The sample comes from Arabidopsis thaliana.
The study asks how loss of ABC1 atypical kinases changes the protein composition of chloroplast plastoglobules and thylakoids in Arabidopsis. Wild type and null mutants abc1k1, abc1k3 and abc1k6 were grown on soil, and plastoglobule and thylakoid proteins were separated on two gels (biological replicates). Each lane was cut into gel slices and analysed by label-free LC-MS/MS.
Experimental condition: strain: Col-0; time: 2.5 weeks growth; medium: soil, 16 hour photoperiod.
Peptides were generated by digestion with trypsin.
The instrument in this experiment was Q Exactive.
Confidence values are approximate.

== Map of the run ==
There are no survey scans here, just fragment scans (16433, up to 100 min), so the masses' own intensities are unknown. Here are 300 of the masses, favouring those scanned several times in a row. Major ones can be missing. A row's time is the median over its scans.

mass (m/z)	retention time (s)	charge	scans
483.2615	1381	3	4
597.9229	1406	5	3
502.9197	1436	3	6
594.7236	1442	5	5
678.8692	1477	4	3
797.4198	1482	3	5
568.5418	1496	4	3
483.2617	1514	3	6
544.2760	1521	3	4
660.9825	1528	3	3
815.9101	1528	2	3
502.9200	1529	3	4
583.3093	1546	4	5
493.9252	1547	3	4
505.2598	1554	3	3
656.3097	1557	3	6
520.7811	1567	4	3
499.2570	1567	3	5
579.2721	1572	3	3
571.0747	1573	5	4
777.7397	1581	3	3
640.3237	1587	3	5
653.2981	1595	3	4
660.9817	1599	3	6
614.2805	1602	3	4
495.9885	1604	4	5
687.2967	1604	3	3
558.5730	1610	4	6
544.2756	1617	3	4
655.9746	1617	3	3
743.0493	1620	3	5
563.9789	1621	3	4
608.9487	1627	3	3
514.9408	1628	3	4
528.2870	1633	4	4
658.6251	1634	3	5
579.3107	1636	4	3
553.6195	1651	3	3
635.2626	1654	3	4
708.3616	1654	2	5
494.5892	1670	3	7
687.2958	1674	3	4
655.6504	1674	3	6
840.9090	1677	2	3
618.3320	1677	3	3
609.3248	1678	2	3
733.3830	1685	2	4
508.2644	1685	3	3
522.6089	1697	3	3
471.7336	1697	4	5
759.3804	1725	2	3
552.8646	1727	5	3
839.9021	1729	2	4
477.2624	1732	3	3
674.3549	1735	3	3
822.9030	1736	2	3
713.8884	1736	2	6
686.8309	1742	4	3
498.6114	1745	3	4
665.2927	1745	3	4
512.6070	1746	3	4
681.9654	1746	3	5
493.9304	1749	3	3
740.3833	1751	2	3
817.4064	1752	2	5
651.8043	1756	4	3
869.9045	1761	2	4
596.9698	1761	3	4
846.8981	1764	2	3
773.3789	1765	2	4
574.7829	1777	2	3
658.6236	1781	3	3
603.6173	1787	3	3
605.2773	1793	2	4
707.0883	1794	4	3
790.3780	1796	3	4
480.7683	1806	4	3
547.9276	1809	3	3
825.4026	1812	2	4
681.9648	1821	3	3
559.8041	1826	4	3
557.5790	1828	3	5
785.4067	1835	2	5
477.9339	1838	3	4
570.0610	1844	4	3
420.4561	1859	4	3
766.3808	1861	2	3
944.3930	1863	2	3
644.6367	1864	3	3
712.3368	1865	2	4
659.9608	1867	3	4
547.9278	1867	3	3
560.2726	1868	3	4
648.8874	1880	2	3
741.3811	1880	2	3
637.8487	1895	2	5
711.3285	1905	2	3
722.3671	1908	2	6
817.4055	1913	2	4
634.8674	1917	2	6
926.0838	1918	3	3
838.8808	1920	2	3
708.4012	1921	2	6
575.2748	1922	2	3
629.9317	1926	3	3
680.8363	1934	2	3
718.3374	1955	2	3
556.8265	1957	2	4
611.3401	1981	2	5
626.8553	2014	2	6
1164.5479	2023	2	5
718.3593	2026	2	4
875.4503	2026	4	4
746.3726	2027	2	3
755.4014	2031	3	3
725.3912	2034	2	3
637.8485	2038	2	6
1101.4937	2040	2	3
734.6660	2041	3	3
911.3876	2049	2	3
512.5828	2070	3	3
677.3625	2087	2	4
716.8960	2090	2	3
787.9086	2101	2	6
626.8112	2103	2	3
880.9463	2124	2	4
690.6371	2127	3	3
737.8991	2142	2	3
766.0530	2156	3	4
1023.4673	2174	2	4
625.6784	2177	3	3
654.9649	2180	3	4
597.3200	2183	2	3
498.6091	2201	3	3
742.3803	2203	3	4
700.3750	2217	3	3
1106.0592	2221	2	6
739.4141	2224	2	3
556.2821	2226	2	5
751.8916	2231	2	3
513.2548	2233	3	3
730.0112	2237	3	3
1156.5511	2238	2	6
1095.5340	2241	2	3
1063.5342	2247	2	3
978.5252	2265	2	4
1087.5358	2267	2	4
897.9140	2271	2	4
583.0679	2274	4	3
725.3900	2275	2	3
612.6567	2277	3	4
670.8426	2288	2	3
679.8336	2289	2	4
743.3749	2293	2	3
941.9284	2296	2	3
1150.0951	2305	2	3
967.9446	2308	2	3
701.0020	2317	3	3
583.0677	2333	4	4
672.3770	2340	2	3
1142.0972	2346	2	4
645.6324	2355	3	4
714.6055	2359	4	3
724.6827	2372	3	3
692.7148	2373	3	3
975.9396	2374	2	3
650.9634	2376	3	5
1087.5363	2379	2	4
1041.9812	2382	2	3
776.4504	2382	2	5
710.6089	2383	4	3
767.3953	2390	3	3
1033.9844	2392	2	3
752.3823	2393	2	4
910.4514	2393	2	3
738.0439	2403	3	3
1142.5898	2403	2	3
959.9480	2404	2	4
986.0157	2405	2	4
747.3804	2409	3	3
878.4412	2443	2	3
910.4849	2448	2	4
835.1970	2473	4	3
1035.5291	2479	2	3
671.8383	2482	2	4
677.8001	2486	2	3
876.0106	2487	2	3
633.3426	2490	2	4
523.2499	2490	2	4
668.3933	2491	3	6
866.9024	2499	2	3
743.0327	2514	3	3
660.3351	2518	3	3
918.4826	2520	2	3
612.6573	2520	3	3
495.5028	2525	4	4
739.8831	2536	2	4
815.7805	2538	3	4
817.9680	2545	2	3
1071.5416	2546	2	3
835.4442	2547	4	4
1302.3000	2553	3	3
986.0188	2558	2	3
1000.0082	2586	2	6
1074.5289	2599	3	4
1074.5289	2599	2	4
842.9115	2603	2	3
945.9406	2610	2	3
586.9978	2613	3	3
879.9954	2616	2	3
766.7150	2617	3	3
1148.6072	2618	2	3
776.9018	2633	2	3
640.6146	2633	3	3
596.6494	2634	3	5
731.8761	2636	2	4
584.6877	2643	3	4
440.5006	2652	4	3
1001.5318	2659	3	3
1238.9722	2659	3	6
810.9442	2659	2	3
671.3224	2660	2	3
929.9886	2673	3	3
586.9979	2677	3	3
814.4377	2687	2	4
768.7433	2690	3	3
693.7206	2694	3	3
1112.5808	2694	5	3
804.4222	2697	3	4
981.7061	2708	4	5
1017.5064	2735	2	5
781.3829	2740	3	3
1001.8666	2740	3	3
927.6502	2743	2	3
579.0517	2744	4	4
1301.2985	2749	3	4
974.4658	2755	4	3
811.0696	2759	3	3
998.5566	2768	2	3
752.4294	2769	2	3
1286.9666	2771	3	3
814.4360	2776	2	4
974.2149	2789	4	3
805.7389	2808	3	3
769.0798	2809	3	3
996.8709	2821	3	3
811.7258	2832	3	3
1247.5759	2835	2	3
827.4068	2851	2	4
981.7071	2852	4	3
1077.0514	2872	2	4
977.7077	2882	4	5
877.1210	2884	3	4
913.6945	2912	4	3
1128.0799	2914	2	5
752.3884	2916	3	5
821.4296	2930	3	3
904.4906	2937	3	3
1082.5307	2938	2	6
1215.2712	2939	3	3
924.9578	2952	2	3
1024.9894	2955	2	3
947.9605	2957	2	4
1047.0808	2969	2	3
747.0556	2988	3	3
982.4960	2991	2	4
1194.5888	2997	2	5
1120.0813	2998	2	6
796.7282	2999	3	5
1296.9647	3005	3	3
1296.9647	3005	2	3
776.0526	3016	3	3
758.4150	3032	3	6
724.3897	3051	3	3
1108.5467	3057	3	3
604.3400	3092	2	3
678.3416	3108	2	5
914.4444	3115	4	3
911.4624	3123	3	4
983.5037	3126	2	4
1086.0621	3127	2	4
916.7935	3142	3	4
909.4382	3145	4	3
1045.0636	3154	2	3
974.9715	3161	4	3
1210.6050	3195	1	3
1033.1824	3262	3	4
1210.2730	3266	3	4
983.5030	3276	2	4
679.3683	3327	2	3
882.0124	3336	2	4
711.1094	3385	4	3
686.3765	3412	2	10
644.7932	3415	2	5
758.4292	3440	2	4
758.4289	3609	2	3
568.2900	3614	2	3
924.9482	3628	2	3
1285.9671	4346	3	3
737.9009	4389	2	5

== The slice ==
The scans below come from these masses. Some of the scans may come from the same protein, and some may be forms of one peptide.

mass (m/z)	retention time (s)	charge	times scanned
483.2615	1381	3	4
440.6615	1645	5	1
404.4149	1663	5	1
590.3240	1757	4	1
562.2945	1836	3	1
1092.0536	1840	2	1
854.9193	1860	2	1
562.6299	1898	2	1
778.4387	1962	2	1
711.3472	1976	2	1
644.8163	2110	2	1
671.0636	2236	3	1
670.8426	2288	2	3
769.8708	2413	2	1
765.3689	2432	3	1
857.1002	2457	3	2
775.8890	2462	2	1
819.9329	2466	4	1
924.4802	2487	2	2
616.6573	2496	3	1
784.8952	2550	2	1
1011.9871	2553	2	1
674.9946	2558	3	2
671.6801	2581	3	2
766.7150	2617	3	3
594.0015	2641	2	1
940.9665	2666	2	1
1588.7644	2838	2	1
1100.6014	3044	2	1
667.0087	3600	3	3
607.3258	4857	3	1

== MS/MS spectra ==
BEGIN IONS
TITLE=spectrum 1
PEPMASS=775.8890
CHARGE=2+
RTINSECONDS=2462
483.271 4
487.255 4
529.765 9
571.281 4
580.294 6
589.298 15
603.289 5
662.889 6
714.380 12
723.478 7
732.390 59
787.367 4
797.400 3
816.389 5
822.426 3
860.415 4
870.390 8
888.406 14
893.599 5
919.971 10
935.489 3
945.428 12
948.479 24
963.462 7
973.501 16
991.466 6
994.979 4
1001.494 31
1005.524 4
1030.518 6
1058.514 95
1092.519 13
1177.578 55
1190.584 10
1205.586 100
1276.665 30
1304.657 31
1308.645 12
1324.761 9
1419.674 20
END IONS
Peptide: LEGDRESTLGFVDL
Match confidence: confident, 99%
Source protein: Ribulose bisphosphate carboxylase large chain (rbcL, O03042)
Fragment ions: 529.765 -> b10++ | 571.281 -> b5 | 603.289 -> b11++ | 787.367 -> b7 | 860.415 -> a8 | 870.390 -> b8-H2O | 888.406 -> b8 | 973.501 -> a9 | 1001.494 -> b9 | 1030.518 -> a10 | 1058.514 -> b10 | 1205.586 -> b11 | 1276.665 -> a12 | 1304.657 -> b12 | 1308.645 -> y12 | 1419.674 -> b13

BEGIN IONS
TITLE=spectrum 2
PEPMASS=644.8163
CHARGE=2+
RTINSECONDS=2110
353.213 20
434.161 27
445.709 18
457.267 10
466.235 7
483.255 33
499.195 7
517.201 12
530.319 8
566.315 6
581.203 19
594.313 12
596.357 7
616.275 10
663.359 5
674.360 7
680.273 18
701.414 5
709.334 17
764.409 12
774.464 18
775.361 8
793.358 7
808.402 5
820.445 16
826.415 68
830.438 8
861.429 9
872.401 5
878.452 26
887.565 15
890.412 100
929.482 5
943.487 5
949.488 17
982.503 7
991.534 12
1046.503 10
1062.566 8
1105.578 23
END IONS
Peptide: ELGVPIVM[Oxidation]HDY
Match confidence: probable, 95%
Source protein: Ribulose bisphosphate carboxylase large chain (rbcL, O03042) (or a close relative)
Fragment ions: 445.709 -> y7++ | 499.195 -> internal VM[Oxidation]HD | 581.203 -> y4 | 594.313 -> internal PIVM[Oxidation]H | 616.275 -> y5-CH4SO | 680.273 -> y5 | 709.334 -> internal PIVM[Oxidation]HD | 793.358 -> y6 | 826.415 -> y7-CH4SO | 872.401 -> y7-H2O | 890.412 -> y7 | 982.503 -> y9-CH4SO | 1046.503 -> y9

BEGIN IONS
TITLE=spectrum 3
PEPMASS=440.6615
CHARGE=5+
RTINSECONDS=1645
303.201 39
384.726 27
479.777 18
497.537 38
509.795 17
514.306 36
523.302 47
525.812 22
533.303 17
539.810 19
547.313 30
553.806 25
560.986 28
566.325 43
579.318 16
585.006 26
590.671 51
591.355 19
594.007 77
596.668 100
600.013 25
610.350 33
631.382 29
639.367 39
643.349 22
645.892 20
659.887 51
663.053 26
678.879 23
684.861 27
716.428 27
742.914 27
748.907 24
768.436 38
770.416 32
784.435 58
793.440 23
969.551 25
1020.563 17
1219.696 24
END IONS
Peptide: VLAKALRLSGGDHIHAGTVVGK
Match confidence: confident, 99%
Source protein: Ribulose bisphosphate carboxylase large chain (rbcL, O03042)
Fragment ions: 303.201 -> y3 | 384.726 -> y8++ | 509.795 -> y10++ | 547.313 -> b16+++ | 566.325 -> b17+++ | 591.355 -> b12++ | 596.668 -> y18+++ | 600.013 -> b18+++ | 631.382 -> y7 | 639.367 -> y19+++ | 659.887 -> b13++ | 663.053 -> y20+++ | 716.428 -> b14++ | 768.436 -> y8 | 793.440 -> y16-H2O++

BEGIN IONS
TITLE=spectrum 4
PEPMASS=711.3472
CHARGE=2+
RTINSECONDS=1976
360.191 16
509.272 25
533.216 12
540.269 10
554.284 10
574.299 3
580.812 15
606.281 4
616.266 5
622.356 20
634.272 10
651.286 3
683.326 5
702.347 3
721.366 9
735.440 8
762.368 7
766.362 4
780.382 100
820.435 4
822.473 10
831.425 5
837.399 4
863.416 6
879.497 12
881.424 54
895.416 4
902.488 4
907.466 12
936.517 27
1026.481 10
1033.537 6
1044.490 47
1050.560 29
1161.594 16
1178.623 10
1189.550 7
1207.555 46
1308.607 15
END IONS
Peptide: LTYYTPEYE[Methyl]TK
Match confidence: possible, 45%
Next best: LTYYTPE[Methyl]YETK [possible, 40%]
Source protein: Ribulose bisphosphate carboxylase large chain (rbcL, O03042)
Fragment ions for the leading candidate: 360.191 -> b3-H2O | 554.284 -> y4 | 634.272 -> internal PEYE[Methyl]T | 683.326 -> y5 | 702.347 -> p-H2O++ | 762.368 -> y6-H2O | 780.382 -> y6 | 863.416 -> y7-H2O | 881.424 -> y7 | 1026.481 -> y8-H2O | 1044.490 -> y8 | 1189.550 -> y9-H2O | 1207.555 -> y9 | 1308.607 -> y10

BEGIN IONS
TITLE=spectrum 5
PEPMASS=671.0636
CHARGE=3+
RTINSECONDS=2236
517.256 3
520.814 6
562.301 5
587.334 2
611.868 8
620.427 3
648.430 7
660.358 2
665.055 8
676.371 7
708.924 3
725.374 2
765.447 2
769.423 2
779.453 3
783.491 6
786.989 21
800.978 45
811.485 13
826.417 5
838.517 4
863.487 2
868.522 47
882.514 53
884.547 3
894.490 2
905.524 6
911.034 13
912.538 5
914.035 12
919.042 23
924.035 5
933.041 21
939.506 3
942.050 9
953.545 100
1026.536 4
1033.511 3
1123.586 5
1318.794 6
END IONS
Peptide: ALAALRLEDLRIPPAYTK
Match confidence: confident, 99%
Source protein: Ribulose bisphosphate carboxylase large chain (rbcL, O03042)
Fragment ions: 520.814 -> y9-H2O++ | 587.334 -> y10++ | 611.868 -> b11++ | 665.055 -> p-H2O+++ | 676.371 -> y6 | 800.978 -> b15++ | 838.517 -> b8 | 882.514 -> b16++ | 905.524 -> y16-NH3++ | 914.035 -> y16++ | 924.035 -> b17-H2O++ | 933.041 -> b17++ | 953.545 -> b9 | 1318.794 -> b12-NH3

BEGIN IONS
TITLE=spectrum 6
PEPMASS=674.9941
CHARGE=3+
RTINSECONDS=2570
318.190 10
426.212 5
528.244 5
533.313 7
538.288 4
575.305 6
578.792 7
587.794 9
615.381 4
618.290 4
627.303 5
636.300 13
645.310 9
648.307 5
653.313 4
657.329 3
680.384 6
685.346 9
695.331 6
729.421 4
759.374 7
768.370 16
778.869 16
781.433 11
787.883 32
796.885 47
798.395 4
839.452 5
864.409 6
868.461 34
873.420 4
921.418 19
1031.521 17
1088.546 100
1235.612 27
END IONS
Peptide: ESTLGFVDLLRDDYVEK, carrying an aluminium ion in place of three protons (+23.958 Da) at an undetermined site
Match confidence: possible, 40%
Source protein: Ribulose bisphosphate carboxylase large chain (rbcL, O03042), if the peptide is right
Fragment ions: 538.288 -> y4 | 578.792 -> y9-H2O++ | 587.794 -> y9++ | 636.300 -> y5-NH3 | 645.310 -> y10++ | 653.313 -> y5 | 759.374 -> y12-H2O++ | 768.370 -> y12++ | 787.883 -> y13-H2O++ | 796.885 -> y13++

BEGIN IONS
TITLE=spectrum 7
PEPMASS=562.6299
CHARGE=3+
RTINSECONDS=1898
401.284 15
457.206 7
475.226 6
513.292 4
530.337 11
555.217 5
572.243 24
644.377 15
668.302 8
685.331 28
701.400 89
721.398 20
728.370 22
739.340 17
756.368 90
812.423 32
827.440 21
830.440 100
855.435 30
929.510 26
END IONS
Peptide: NEGRDLAVEGNEIIR as its M+1 isotope
Match confidence: probable, 90%
Source protein: Ribulose bisphosphate carboxylase large chain (rbcL, O03042)
Fragment ions: 401.284 -> y3 | 530.337 -> y4 | 555.217 -> b5-NH3 | 572.243 -> b5 | 644.377 -> y5 | 668.302 -> b6-NH3 | 685.331 -> b6 | 701.400 -> y6 | 721.398 -> y13++ | 728.370 -> a7 | 739.340 -> b7-NH3 | 756.368 -> b7 | 812.423 -> y7-H2O | 827.440 -> a8 | 830.440 -> y7 | 855.435 -> b8 | 929.510 -> y8

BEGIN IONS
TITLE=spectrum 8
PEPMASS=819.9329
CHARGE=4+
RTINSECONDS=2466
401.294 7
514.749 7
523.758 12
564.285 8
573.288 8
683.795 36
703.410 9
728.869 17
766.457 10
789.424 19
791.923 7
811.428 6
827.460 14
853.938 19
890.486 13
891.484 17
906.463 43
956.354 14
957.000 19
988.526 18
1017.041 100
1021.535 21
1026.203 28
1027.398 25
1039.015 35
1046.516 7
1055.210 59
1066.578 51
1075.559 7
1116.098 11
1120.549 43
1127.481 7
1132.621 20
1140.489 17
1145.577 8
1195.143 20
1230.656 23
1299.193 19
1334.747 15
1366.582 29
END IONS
Peptide: LSGGDHIHAGTVVGK[Formyl]LEGDRESTLGFVDLLR
Match confidence: possible, 40%
Source protein: Ribulose bisphosphate carboxylase large chain (rbcL, O03042), if the peptide is right
Fragment ions: 401.294 -> y3 | 514.749 -> b11-H2O++ | 523.758 -> b11++ | 564.285 -> b12-H2O++ | 573.288 -> b12++ | 789.424 -> y14++ | 853.938 -> y15++ | 988.526 -> y17++ | 1017.041 -> y18++ | 1026.203 -> y29+++ | 1046.516 -> b11 | 1055.210 -> y30+++ | 1066.578 -> y19++ | 1116.098 -> y20++ | 1145.577 -> b12 | 1195.143 -> y22++ | 1230.656 -> y23++ | 1299.193 -> y24++

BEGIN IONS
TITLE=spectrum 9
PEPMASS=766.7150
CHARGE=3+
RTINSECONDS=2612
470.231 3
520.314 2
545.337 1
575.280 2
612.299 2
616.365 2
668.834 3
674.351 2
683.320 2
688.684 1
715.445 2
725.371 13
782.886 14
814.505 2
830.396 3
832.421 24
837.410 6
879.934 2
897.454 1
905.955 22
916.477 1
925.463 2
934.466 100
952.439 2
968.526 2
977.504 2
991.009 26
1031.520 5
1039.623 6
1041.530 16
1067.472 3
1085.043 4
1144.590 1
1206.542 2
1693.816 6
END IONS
Peptide: ESTLGFVDLLRDDYVEK[Formyl]DR
Match confidence: likely, 80%
Source protein: Ribulose bisphosphate carboxylase large chain (rbcL, O03042), if the peptide is right
Fragment ions: 470.231 -> b5-H2O | 575.280 -> y4 | 668.834 -> y10++ | 674.351 -> y5 | 725.371 -> y11++ | 782.886 -> y12++ | 832.421 -> y13++ | 837.410 -> y6 | 905.955 -> y14++ | 925.463 -> y15-H2O++ | 934.466 -> y15++ | 952.439 -> y7 | 991.009 -> y16++ | 1041.530 -> y17++ | 1067.472 -> y8 | 1085.043 -> y18++ | 1206.542 -> y9-NH3

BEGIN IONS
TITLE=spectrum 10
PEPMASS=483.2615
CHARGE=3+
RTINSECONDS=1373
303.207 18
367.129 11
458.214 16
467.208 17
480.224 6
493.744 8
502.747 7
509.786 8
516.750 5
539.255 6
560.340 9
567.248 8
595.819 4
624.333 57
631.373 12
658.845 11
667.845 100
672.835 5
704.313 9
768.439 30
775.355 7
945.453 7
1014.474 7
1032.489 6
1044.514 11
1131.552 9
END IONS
Against scan 3, the neutral mass is about 751.51 Da lighter. Shared peaks include scan 3's y3, y7, y8 and y10++.
Peptide: LSGGDHIHAGTVVGK
Match confidence: confident, 99%
Source protein: Ribulose bisphosphate carboxylase large chain (rbcL, O03042)
Fragment ions: 303.207 -> y3 | 509.786 -> y10++ | 539.255 -> a6 | 560.340 -> y6 | 567.248 -> b6 | 595.819 -> y12++ | 624.333 -> y13++ | 631.373 -> y7 | 658.845 -> y14-H2O++ | 667.845 -> y14++ | 768.439 -> y8 | 945.453 -> b10

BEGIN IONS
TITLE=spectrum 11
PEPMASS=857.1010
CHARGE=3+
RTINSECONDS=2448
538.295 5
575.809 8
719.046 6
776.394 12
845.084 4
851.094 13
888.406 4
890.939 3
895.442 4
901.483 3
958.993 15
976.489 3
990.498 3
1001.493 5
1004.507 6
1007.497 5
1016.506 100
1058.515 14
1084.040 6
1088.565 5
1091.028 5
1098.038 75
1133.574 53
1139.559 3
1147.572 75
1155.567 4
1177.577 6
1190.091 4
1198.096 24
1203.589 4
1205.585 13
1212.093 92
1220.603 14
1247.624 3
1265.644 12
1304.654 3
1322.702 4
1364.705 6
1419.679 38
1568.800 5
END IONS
Relative to scan 1, this peptide measures about 1018.52 Da heavier. Recurring here: scan 1's b8, b9, b10, b11, b12 and b13.
Peptide: LEGDRESTLGFVDLLRDDYVEK
Match confidence: confident, 99%
Source protein: Ribulose bisphosphate carboxylase large chain (rbcL, O03042)
Fragment ions: 538.295 -> y4 | 575.809 -> y9++ | 776.394 -> y13-NH3++ | 851.094 -> p-H2O+++ | 888.406 -> b8 | 901.483 -> b16++ | 958.993 -> b17++ | 1001.493 -> b9 | 1007.497 -> b18-H2O++ | 1016.506 -> b18++ | 1058.515 -> b10 | 1098.038 -> b19++ | 1147.572 -> b20++ | 1155.567 -> y20-NH3++ | 1203.589 -> b21-NH3++ | 1205.585 -> b11 | 1212.093 -> b21++ | 1247.624 -> y10-H2O | 1265.644 -> y10 | 1304.654 -> b12 | 1364.705 -> y11 | 1419.679 -> b13 | 1568.800 -> y13

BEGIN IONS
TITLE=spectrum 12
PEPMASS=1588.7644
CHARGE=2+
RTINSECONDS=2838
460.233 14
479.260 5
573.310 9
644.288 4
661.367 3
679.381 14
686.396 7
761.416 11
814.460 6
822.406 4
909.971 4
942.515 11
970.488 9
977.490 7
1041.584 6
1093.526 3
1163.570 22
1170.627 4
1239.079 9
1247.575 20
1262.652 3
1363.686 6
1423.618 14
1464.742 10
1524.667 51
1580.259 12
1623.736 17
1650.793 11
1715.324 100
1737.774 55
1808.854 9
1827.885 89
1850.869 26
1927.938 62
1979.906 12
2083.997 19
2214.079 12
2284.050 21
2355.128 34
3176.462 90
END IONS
Peptide: PPEEAGAAVAAESSTGTWTTVWTDGLTSLDR
Match confidence: probable, 90%
Source protein: Ribulose bisphosphate carboxylase large chain (rbcL, O03042)
Fragment ions: 573.310 -> y5-H2O | 686.396 -> y6-H2O | 761.416 -> y7 | 822.406 -> b9 | 977.490 -> y9 | 1093.526 -> b12 | 1163.570 -> y10 | 1262.652 -> y11 | 1363.686 -> y12 | 1464.742 -> y13 | 1580.259 -> p-NH3++ | 1650.793 -> y14 | 1808.854 -> y16 | 1979.906 -> y18-NH3 | 2083.997 -> y19 | 2284.050 -> y21 | 2355.128 -> y22

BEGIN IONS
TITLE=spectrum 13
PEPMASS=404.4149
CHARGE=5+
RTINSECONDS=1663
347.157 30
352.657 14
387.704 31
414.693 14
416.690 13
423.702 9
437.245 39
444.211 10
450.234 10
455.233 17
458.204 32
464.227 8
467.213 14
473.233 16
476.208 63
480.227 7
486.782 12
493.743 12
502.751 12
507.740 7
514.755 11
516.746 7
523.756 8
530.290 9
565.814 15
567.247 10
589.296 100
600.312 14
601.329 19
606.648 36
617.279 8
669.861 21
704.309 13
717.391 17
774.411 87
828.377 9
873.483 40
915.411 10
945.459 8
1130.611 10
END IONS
Against scan 10, this peptide measures about 570.28 Da heavier. Recurring here: that scan's b6 and b10. Moved by the same mass: scan 10's y3 to 873.483 (y8 here), y6 to 1130.611 (y11 here).
Peptide: LSGGDHIHAGTVVGKLEGDR
Match confidence: confident, 99%
Source protein: Ribulose bisphosphate carboxylase large chain (rbcL, O03042)
Fragment ions: 387.704 -> y7++ | 437.245 -> y8++ | 458.204 -> y4-H2O | 464.227 -> b10-H2O++ | 473.233 -> b10++ | 476.208 -> y4 | 486.782 -> y9++ | 514.755 -> b11-H2O++ | 523.756 -> b11++ | 530.290 -> y15+++ | 565.814 -> y11++ | 567.247 -> b6 | 589.296 -> y5 | 601.329 -> y12++ | 606.648 -> y18+++ | 669.861 -> y13++ | 717.391 -> y6 | 774.411 -> y7 | 873.483 -> y8 | 945.459 -> b10 | 1130.611 -> y11

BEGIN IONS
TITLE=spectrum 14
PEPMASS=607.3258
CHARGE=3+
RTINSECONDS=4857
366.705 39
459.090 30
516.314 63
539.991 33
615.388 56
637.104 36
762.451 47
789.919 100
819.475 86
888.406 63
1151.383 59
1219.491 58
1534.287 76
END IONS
Against scan 11, the neutral mass is about 749.33 Da lighter. Shared peaks include that scan's b8. Moved by the same mass: scan 11's y10 to 516.314 (y4 here), y11 to 615.388 (y5 here), y13 to 819.475 (y7 here).
Peptide: LEGDRESTLGFVDLLR
Match confidence: probable, 90%
Source protein: Ribulose bisphosphate carboxylase large chain (rbcL, O03042)
Fragment ions: 516.314 -> y4 | 615.388 -> y5 | 762.451 -> y6 | 819.475 -> y7 | 888.406 -> b8

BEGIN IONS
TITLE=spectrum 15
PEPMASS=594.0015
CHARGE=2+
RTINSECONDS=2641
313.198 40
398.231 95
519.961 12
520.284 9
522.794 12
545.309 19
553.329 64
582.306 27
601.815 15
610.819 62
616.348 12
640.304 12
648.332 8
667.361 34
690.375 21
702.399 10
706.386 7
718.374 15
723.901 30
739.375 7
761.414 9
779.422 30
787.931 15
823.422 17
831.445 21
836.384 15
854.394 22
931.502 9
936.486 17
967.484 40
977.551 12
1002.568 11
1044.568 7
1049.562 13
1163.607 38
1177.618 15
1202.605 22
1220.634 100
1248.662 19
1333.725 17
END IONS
Peptide: unassigned

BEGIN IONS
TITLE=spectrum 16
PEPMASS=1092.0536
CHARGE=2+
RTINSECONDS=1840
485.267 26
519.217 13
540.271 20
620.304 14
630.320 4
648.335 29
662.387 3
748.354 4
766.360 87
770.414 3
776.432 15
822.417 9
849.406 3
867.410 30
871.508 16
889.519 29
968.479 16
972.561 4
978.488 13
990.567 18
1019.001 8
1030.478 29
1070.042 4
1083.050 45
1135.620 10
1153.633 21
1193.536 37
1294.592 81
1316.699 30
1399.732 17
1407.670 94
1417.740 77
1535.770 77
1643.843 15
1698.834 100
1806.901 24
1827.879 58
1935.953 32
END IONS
Peptide: AGVKEYKLTYYTPEYETK
Match confidence: confident, 99%
Source protein: Ribulose bisphosphate carboxylase large chain (rbcL, O03042)
Fragment ions: 485.267 -> b5 | 540.271 -> y4 | 630.320 -> b6-H2O | 648.335 -> b6 | 748.354 -> y6-H2O | 766.360 -> y6 | 776.432 -> b7 | 822.417 -> b14++ | 849.406 -> y7-H2O | 867.410 -> y7 | 871.508 -> b8-H2O | 889.519 -> b8 | 968.479 -> b16++ | 972.561 -> b9-H2O | 978.488 -> y15++ | 990.567 -> b9 | 1019.001 -> b17++ | 1030.478 -> y8 | 1083.050 -> p-H2O++ | 1135.620 -> b10-H2O | 1153.633 -> b10 | 1193.536 -> y9 | 1294.592 -> y10 | 1316.699 -> b11 | 1399.732 -> b12-H2O | 1407.670 -> y11 | 1417.740 -> b12 | 1535.770 -> y12 | 1643.843 -> b14 | 1698.834 -> y13 | 1806.901 -> b15 | 1827.879 -> y14 | 1935.953 -> b16

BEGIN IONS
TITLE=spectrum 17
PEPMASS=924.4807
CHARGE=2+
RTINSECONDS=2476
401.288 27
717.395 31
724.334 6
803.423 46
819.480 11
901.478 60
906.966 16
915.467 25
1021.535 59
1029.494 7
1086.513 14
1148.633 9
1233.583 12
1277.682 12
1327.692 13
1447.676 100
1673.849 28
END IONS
Peptide: LEGDRES[Formyl]TLGFVDLLR
Match confidence: possible, 60%
Next best: LEGDREST[Formyl]LGFVDLLR [unlikely, 30%]
Source protein: Ribulose bisphosphate carboxylase large chain (rbcL, O03042)
Fragment ions for the leading candidate: 401.288 -> y3 | 717.395 -> y12++ | 724.334 -> b13++ | 803.423 -> y14++ | 819.480 -> y7 | 915.467 -> p-H2O++ | 1029.494 -> b9 | 1086.513 -> b10 | 1148.633 -> y10 | 1233.583 -> b11 | 1277.682 -> y11 | 1447.676 -> b13 | 1673.849 -> b15

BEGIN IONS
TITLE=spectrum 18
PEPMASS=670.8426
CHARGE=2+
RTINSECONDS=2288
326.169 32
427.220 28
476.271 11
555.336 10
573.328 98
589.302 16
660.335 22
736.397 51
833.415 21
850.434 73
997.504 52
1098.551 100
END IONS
Peptide: unknown

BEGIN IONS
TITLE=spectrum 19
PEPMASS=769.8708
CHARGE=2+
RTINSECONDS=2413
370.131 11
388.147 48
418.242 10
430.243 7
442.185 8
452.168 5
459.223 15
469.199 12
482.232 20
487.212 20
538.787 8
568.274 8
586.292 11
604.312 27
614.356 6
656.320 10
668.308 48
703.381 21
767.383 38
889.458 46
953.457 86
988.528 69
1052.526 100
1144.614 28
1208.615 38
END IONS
Peptide: DSQGVVWVWM[Oxidation]STK
Match confidence: confident, 99%
Source protein: Protein TIC 55, chloroplastic (TIC55, Q9SK50)
Fragment ions: 388.147 -> b4 | 459.223 -> a5 | 482.232 -> y4 | 487.212 -> b5 | 568.274 -> b6-H2O | 604.312 -> y5-CH4SO | 668.308 -> y5 | 703.381 -> y6-CH4SO | 767.383 -> y6 | 889.458 -> y7-CH4SO | 953.457 -> y7 | 988.528 -> y8-CH4SO | 1052.526 -> y8 | 1144.614 -> y10-CH4SO | 1208.615 -> y10

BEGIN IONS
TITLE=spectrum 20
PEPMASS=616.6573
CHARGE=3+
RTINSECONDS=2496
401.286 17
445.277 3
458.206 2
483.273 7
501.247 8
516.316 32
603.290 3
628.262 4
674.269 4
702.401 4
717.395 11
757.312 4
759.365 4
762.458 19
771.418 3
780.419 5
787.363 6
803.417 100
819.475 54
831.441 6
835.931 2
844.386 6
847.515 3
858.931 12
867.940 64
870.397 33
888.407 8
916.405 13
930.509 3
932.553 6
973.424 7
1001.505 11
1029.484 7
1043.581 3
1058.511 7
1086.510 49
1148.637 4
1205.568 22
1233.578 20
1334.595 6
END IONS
Against scan 14, this peptide measures about 27.99 Da heavier. The peaks in common include that scan's y4, y6 and y7. Moved by the same mass: scan 14's b8 to 916.405.
Peptide: LEGDREST[Formyl]LGFVDLLR
Match confidence: likely, 80%
Next best: LEGDRES[Formyl]TLGFVDLLR [unlikely, 5%]
Source protein: Ribulose bisphosphate carboxylase large chain (rbcL, O03042)
Fragment ions for the leading candidate: 401.286 -> y3 | 516.316 -> y4 | 717.395 -> y12++ | 759.365 -> a7 | 762.458 -> y6 | 787.363 -> b7 | 803.417 -> y14++ | 819.475 -> y7 | 858.931 -> y15-H2O++ | 867.940 -> y15++ | 888.407 -> a8 | 916.405 -> b8 | 932.553 -> y8 | 1029.484 -> b9 | 1058.511 -> a10 | 1086.510 -> b10 | 1148.637 -> y10 | 1233.578 -> b11

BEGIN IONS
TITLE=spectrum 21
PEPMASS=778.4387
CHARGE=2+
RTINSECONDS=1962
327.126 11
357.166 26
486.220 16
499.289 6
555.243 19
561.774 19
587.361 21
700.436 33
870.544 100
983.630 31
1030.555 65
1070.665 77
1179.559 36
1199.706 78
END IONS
Peptide: DIQESIGIINTKPK
Match confidence: probable, 90%
Source protein: Aldehyde dehydrogenase family 3 member F1 (ALDH3F1, Q70E96)
Fragment ions: 486.220 -> b4 | 555.243 -> b5-H2O | 587.361 -> y5 | 700.436 -> y6 | 870.544 -> y8 | 983.630 -> y9 | 1070.665 -> y10 | 1199.706 -> y11

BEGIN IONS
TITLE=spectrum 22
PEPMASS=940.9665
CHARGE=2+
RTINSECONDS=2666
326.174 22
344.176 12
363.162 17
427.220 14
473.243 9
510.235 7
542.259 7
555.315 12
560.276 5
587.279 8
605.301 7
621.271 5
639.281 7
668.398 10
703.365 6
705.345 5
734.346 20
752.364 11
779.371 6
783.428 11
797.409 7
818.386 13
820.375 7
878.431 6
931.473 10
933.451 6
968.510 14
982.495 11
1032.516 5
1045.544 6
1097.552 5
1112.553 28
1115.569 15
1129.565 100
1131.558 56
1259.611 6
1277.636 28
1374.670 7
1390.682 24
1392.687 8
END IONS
Peptide: EITFNFPTIDKLDGQE[Methyl]
Match confidence: possible, 40%
Next best: EITFNFPTIDKLD[Methyl]GQE [unlikely, 25%]; EITFNFPTIDK[Methyl]LDGQE [unlikely, 25%]
Source protein: Ribulose bisphosphate carboxylase large chain (rbcL, O03042)
Fragment ions for the leading candidate: 326.174 -> b3-H2O | 344.176 -> b3 | 427.220 -> internal PTID | 473.243 -> b4-H2O | 510.235 -> internal TFNF | 555.315 -> internal PTIDK | 587.279 -> b5-H2O | 605.301 -> b5 | 668.398 -> internal PTIDKL | 703.365 -> y6 | 734.346 -> b6-H2O | 752.364 -> b6 | 818.386 -> y7 | 931.473 -> y8 | 933.451 -> b8-NH3 | 1032.516 -> y9 | 1045.544 -> b9-H2O | 1112.553 -> y10-NH3 | 1129.565 -> y10 | 1259.611 -> y11-NH3 | 1390.682 -> y12

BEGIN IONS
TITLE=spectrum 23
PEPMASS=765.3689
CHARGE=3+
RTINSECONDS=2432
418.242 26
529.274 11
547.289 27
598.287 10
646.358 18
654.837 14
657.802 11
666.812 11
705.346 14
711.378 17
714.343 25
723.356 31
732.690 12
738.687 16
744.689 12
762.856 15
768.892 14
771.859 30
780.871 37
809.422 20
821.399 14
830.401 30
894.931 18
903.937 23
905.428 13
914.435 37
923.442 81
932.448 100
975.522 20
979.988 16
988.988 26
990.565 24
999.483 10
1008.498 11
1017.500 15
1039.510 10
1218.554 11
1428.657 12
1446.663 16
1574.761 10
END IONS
Peptide: ESTLGFVDLLRDDYVEKDR + an aluminium ion in place of three protons (+23.958 Da) (site open)
Match confidence: probable, 90%
Source protein: Ribulose bisphosphate carboxylase large chain (rbcL, O03042)
Fragment ions: 418.242 -> y3 | 529.274 -> y4-H2O | 547.289 -> y4 | 646.358 -> y5 | 657.802 -> y10-H2O++ | 666.812 -> y10++ | 714.343 -> y11-H2O++ | 723.356 -> y11++ | 771.859 -> y12-H2O++ | 780.871 -> y12++ | 809.422 -> y6 | 821.399 -> y13-H2O++ | 830.401 -> y13++ | 894.931 -> y14-H2O++ | 903.937 -> y14++ | 923.442 -> y15-H2O++ | 932.448 -> y15++ | 979.988 -> y16-H2O++ | 988.988 -> y16++ | 1039.510 -> y17++ | 1428.657 -> y11-NH3

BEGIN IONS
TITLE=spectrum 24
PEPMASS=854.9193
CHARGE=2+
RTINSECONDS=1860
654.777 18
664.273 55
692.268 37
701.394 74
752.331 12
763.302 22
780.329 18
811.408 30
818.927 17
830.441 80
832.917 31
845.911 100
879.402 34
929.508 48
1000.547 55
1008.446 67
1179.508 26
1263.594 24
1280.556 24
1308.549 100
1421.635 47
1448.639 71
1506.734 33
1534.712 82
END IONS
Peptide: NEGRDLAVEGNEIIR with an aluminium ion in place of three protons (+23.958 Da); the site is not settled
Match confidence: probable, 90%
Source protein: Ribulose bisphosphate carboxylase large chain (rbcL, O03042)
Fragment ions: 654.777 -> b12++ | 692.268 -> b6-NH3 | 701.394 -> y6 | 752.331 -> a7 | 763.302 -> b7-NH3 | 780.329 -> b7 | 830.441 -> y7 | 845.911 -> p-H2O++ | 879.402 -> b8 | 929.508 -> y8 | 1000.547 -> y9 | 1008.446 -> b9 | 1179.508 -> b11 | 1280.556 -> a12 | 1308.549 -> b12 | 1421.635 -> b13 | 1534.712 -> b14

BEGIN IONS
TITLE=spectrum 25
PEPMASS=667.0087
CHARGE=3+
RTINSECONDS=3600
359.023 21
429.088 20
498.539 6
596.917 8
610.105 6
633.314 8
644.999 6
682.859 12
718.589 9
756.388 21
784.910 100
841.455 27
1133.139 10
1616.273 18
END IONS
Compared with scan 23, the neutral mass is about 295.08 Da lighter. Moved by the same mass, divided by the ion's charge: that scan's y13++ to 682.859 (y11++ here), y14++ to 756.388 (y12++ here), y15++ to 784.910 (y13++ here), y16++ to 841.455 (y14++ here).
Peptide: ESTLGFVDLLRDDYVEK
Match confidence: probable, 90%
Source protein: Ribulose bisphosphate carboxylase large chain (rbcL, O03042)
Fragment ions: 633.314 -> y10++ | 682.859 -> y11++ | 756.388 -> y12++ | 784.910 -> y13++ | 841.455 -> y14++

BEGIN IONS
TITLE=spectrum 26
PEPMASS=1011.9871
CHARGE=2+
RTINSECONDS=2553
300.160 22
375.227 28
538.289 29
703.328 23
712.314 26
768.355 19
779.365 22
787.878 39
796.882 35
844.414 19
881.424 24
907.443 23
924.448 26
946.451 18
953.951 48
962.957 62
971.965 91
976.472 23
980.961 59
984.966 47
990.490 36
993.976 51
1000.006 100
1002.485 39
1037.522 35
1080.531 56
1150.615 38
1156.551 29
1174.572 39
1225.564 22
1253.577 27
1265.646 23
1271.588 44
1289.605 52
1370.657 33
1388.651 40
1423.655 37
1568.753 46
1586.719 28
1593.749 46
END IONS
Relative to scan 23, the neutral mass is about 271.13 Da lighter. Moved by the same mass, divided by the ion's charge: scan 23's y5 to 375.227 (y3 here), y6 to 538.289 (y4 here), y15++ to 796.882 (y13++ here).
Peptide: ESTLGFVDLLRDDYVEK + an aluminium ion in place of three protons (+23.958 Da) (site open)
Match confidence: probable, 90%
Source protein: Ribulose bisphosphate carboxylase large chain (rbcL, O03042)
Fragment ions: 375.227 -> y3 | 538.289 -> y4 | 768.355 -> y6 | 787.878 -> y13-H2O++ | 796.882 -> y13++ | 844.414 -> y14-H2O++ | 924.448 -> y7 | 1037.522 -> y8 | 1150.615 -> y9 | 1271.588 -> y10-H2O | 1289.605 -> y10 | 1370.657 -> b12 | 1388.651 -> y11

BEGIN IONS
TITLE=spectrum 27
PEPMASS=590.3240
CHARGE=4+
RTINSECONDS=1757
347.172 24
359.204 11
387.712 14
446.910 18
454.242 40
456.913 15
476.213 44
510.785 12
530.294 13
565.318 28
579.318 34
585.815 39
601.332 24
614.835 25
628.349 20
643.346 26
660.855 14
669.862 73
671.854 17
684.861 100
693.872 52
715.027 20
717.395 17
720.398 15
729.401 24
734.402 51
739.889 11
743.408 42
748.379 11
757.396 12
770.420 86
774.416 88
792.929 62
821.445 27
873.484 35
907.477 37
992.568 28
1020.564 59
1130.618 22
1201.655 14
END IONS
Against scan 13, this peptide measures about 340.23 Da heavier. Recurring here: scan 13's y6, y7, y7++, y8, y11, y12++, y13++ and y15+++. Moved by the same mass, divided by the ion's charge: scan 13's b6 to 907.477 (b9 here), b10++ to 643.346 (b13++ here), b11++ to 693.872 (b14++ here).
Peptide: ALRLSGGDHIHAGTVVGKLEGDR
Match confidence: confident, 99%
Source protein: Ribulose bisphosphate carboxylase large chain (rbcL, O03042)
Fragment ions: 347.172 -> y3 | 359.204 -> y6++ | 387.712 -> y7++ | 446.910 -> y13+++ | 454.242 -> b9++ | 476.213 -> y4 | 510.785 -> b10++ | 530.294 -> y15+++ | 579.318 -> b11++ | 585.815 -> p-H2O++++ | 601.332 -> y12++ | 614.835 -> b12++ | 643.346 -> b13++ | 660.855 -> y13-H2O++ | 669.862 -> y13++ | 684.861 -> b14-H2O++ | 693.872 -> b14++ | 717.395 -> y6 | 734.402 -> b15-H2O++ | 743.408 -> b15++ | 757.396 -> y7-NH3 | 770.420 -> b8 | 774.416 -> y7 | 792.929 -> b16++ | 821.445 -> b17++ | 873.484 -> y8 | 907.477 -> b9 | 992.568 -> a10 | 1020.564 -> b10 | 1130.618 -> y11 | 1201.655 -> y12

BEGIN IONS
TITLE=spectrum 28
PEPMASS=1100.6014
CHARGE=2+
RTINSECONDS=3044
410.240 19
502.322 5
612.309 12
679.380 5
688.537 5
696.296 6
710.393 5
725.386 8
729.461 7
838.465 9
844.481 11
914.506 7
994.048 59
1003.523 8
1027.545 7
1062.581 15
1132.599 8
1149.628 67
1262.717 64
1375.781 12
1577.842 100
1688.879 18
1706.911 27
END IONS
Peptide: NVPALQSDLLSAFDNLELLK
Match confidence: confident, 99%
Source protein: Probable zinc metalloprotease EGY2, chloroplastic (EGY2, Q9FFK3)
Fragment ions: 410.240 -> internal PALQ | 502.322 -> y4 | 679.380 -> y12-H2O++ | 710.393 -> b7 | 729.461 -> y6 | 844.481 -> y7 | 994.048 -> y18++ | 1062.581 -> y9 | 1132.599 -> y10-NH3 | 1149.628 -> y10 | 1262.717 -> y11 | 1375.781 -> y12 | 1577.842 -> y14 | 1688.879 -> y15-NH3

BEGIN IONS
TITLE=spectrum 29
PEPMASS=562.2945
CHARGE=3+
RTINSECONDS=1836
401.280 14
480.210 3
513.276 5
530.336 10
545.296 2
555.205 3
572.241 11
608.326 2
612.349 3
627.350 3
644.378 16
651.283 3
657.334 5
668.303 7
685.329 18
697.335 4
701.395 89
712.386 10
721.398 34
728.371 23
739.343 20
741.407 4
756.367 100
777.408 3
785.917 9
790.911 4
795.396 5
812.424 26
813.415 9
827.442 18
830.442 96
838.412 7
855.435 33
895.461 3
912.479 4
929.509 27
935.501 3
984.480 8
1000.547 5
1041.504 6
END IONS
Compared with scan 24, the neutral mass is about 23.96 Da lighter. The peaks in common include that scan's y6, y7, y8 and y9. Shifted by that mass: scan 24's b7 to 756.367, b8 to 855.435, b9 to 984.480.
Peptide: NEGRDLAVEGNEIIR
Match confidence: confident, 99%
Source protein: Ribulose bisphosphate carboxylase large chain (rbcL, O03042)
Fragment ions: 530.336 -> y4 | 572.241 -> b5 | 627.350 -> y5-NH3 | 644.378 -> y5 | 657.334 -> a6 | 668.303 -> b6-NH3 | 685.329 -> b6 | 701.395 -> y6 | 712.386 -> y13-H2O++ | 721.398 -> y13++ | 728.371 -> a7 | 739.343 -> b7-NH3 | 756.367 -> b7 | 777.408 -> y14-NH3++ | 785.917 -> y14++ | 812.424 -> y7-H2O | 813.415 -> y7-NH3 | 827.442 -> a8 | 830.442 -> y7 | 838.412 -> b8-NH3 | 855.435 -> b8 | 912.479 -> y8-NH3 | 929.509 -> y8 | 984.480 -> b9 | 1000.547 -> y9 | 1041.504 -> b10

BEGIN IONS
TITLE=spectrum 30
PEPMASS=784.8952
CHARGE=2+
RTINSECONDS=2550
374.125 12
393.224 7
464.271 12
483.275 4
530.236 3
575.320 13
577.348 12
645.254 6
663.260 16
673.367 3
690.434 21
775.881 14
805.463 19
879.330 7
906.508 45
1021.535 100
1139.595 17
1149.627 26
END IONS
Peptide: IAM[Oxidation]TDDTTRAKAMK
Match confidence: possible, 60%
Source protein: Heavy metal-associated isoprenylated plant protein 16 (HIPP16, Q9SSF0), if the peptide is right
Fragment ions: 530.236 -> b5-H2O | 645.254 -> b6-H2O | 663.260 -> b6 | 775.881 -> p-H2O++ | 805.463 -> y7 | 906.508 -> y8 | 1021.535 -> y9

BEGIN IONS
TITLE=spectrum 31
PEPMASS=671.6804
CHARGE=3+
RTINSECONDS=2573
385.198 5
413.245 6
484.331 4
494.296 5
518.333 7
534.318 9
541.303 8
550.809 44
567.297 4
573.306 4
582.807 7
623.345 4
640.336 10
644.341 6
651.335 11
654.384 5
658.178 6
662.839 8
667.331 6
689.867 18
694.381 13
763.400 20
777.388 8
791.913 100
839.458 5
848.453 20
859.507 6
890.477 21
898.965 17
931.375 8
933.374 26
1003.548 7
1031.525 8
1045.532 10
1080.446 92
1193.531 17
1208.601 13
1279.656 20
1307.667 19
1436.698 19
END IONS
Peptide: no confident match

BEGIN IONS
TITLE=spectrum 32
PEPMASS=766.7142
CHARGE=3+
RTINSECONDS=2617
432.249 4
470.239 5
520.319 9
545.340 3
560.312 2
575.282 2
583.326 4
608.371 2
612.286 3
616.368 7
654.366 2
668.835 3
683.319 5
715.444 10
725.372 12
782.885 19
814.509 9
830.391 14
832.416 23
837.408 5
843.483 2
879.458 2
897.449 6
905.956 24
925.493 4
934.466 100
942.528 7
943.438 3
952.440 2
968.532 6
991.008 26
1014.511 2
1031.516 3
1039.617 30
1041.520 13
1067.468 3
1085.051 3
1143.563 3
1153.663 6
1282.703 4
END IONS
Relative to scan 23, the neutral mass is about 4.04 Da heavier. Moved by the same mass, divided by the ion's charge: scan 23's y10++ to 668.835, y11++ to 725.372, y12++ to 782.885, y13++ to 832.416, y14++ to 905.956.
Peptide: ESTLGFVDLLRDDYVEK[Formyl]DR
Match confidence: likely, 80%
Source protein: Ribulose bisphosphate carboxylase large chain (rbcL, O03042), if the peptide is right
Fragment ions: 575.282 -> y4 | 612.286 -> y9++ | 668.835 -> y10++ | 725.372 -> y11++ | 782.885 -> y12++ | 832.416 -> y13++ | 837.408 -> y6 | 897.449 -> y14-NH3++ | 905.956 -> y14++ | 934.466 -> y15++ | 952.440 -> y7 | 991.008 -> y16++ | 1041.520 -> y17++ | 1067.468 -> y8 | 1085.051 -> y18++

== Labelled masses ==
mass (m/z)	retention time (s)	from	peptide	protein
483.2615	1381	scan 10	LSGGDHIHAGTVVGK	rbcL
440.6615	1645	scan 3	VLAKALRLSGGDHIHAGTVVGK	rbcL
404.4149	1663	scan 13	LSGGDHIHAGTVVGKLEGDR	rbcL
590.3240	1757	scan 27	ALRLSGGDHIHAGTVVGKLEGDR	rbcL
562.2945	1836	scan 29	NEGRDLAVEGNEIIR	rbcL
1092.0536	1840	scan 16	AGVKEYKLTYYTPEYETK	rbcL
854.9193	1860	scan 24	NEGRDLAVEGNEIIR and an aluminium ion in place of three protons (+23.958 Da), position not fixed by the fragments	rbcL
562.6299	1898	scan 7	NEGRDLAVEGNEIIR as its M+1 isotope	rbcL
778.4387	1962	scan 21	DIQESIGIINTKPK	ALDH3F1
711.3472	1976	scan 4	LTYYTPEYE[Methyl]TK (site uncertain)	rbcL
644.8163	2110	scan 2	ELGVPIVM[Oxidation]HDY	rbcL (or a close relative)
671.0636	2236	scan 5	ALAALRLEDLRIPPAYTK	rbcL
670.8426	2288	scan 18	unknown	-
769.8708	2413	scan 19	DSQGVVWVWM[Oxidation]STK	TIC55
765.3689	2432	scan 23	ESTLGFVDLLRDDYVEKDR and an aluminium ion in place of three protons (+23.958 Da), position not fixed by the fragments	rbcL
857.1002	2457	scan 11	LEGDRESTLGFVDLLRDDYVEK	rbcL
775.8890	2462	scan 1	LEGDRESTLGFVDL	rbcL
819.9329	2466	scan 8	LSGGDHIHAGTVVGK[Formyl]LEGDRESTLGFVDLLR (only a guess)	rbcL, if the peptide is right
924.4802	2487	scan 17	LEGDRES[Formyl]TLGFVDLLR (site uncertain)	rbcL
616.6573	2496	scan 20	LEGDREST[Formyl]LGFVDLLR (site uncertain)	rbcL
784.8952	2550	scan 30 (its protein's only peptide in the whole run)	IAM[Oxidation]TDDTTRAKAMK (uncertain)	HIPP16, if the peptide is right (rests on one peptide)
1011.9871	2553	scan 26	ESTLGFVDLLRDDYVEK with an aluminium ion in place of three protons (+23.958 Da); the site is not settled	rbcL
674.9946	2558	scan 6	ESTLGFVDLLRDDYVEK with an aluminium ion in place of three protons (+23.958 Da); the site is not settled (only a guess)	rbcL, if the peptide is right
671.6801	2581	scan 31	unknown	-
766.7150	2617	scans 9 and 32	ESTLGFVDLLRDDYVEK[Formyl]DR (uncertain)	rbcL, if the peptide is right
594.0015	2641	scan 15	unknown	-
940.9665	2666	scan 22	EITFNFPTIDKLDGQE[Methyl] (site uncertain)	rbcL
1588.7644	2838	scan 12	PPEEAGAAVAAESSTGTWTTVWTDGLTSLDR	rbcL
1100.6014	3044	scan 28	NVPALQSDLLSAFDNLELLK	EGY2
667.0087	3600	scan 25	ESTLGFVDLLRDDYVEK	rbcL
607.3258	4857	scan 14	LEGDRESTLGFVDLLR	rbcL

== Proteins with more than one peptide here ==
- Scans 1, 2, 3, 4, 5, 7, 10, 11, 12, 13, 14, 16, 17, 20, 22, 23, 24, 25, 26, 27 and 29: 16 peptides of Ribulose bisphosphate carboxylase large chain (rbcL, O03042). These scans cover residues 15-32, 49-79, 129-146, 259-269, 313-358, 432-446 and 464-479 of its 479 residues. 1 of the peptides could also come from a close relative. Scans 6, 8, 9 and 32 may belong here too.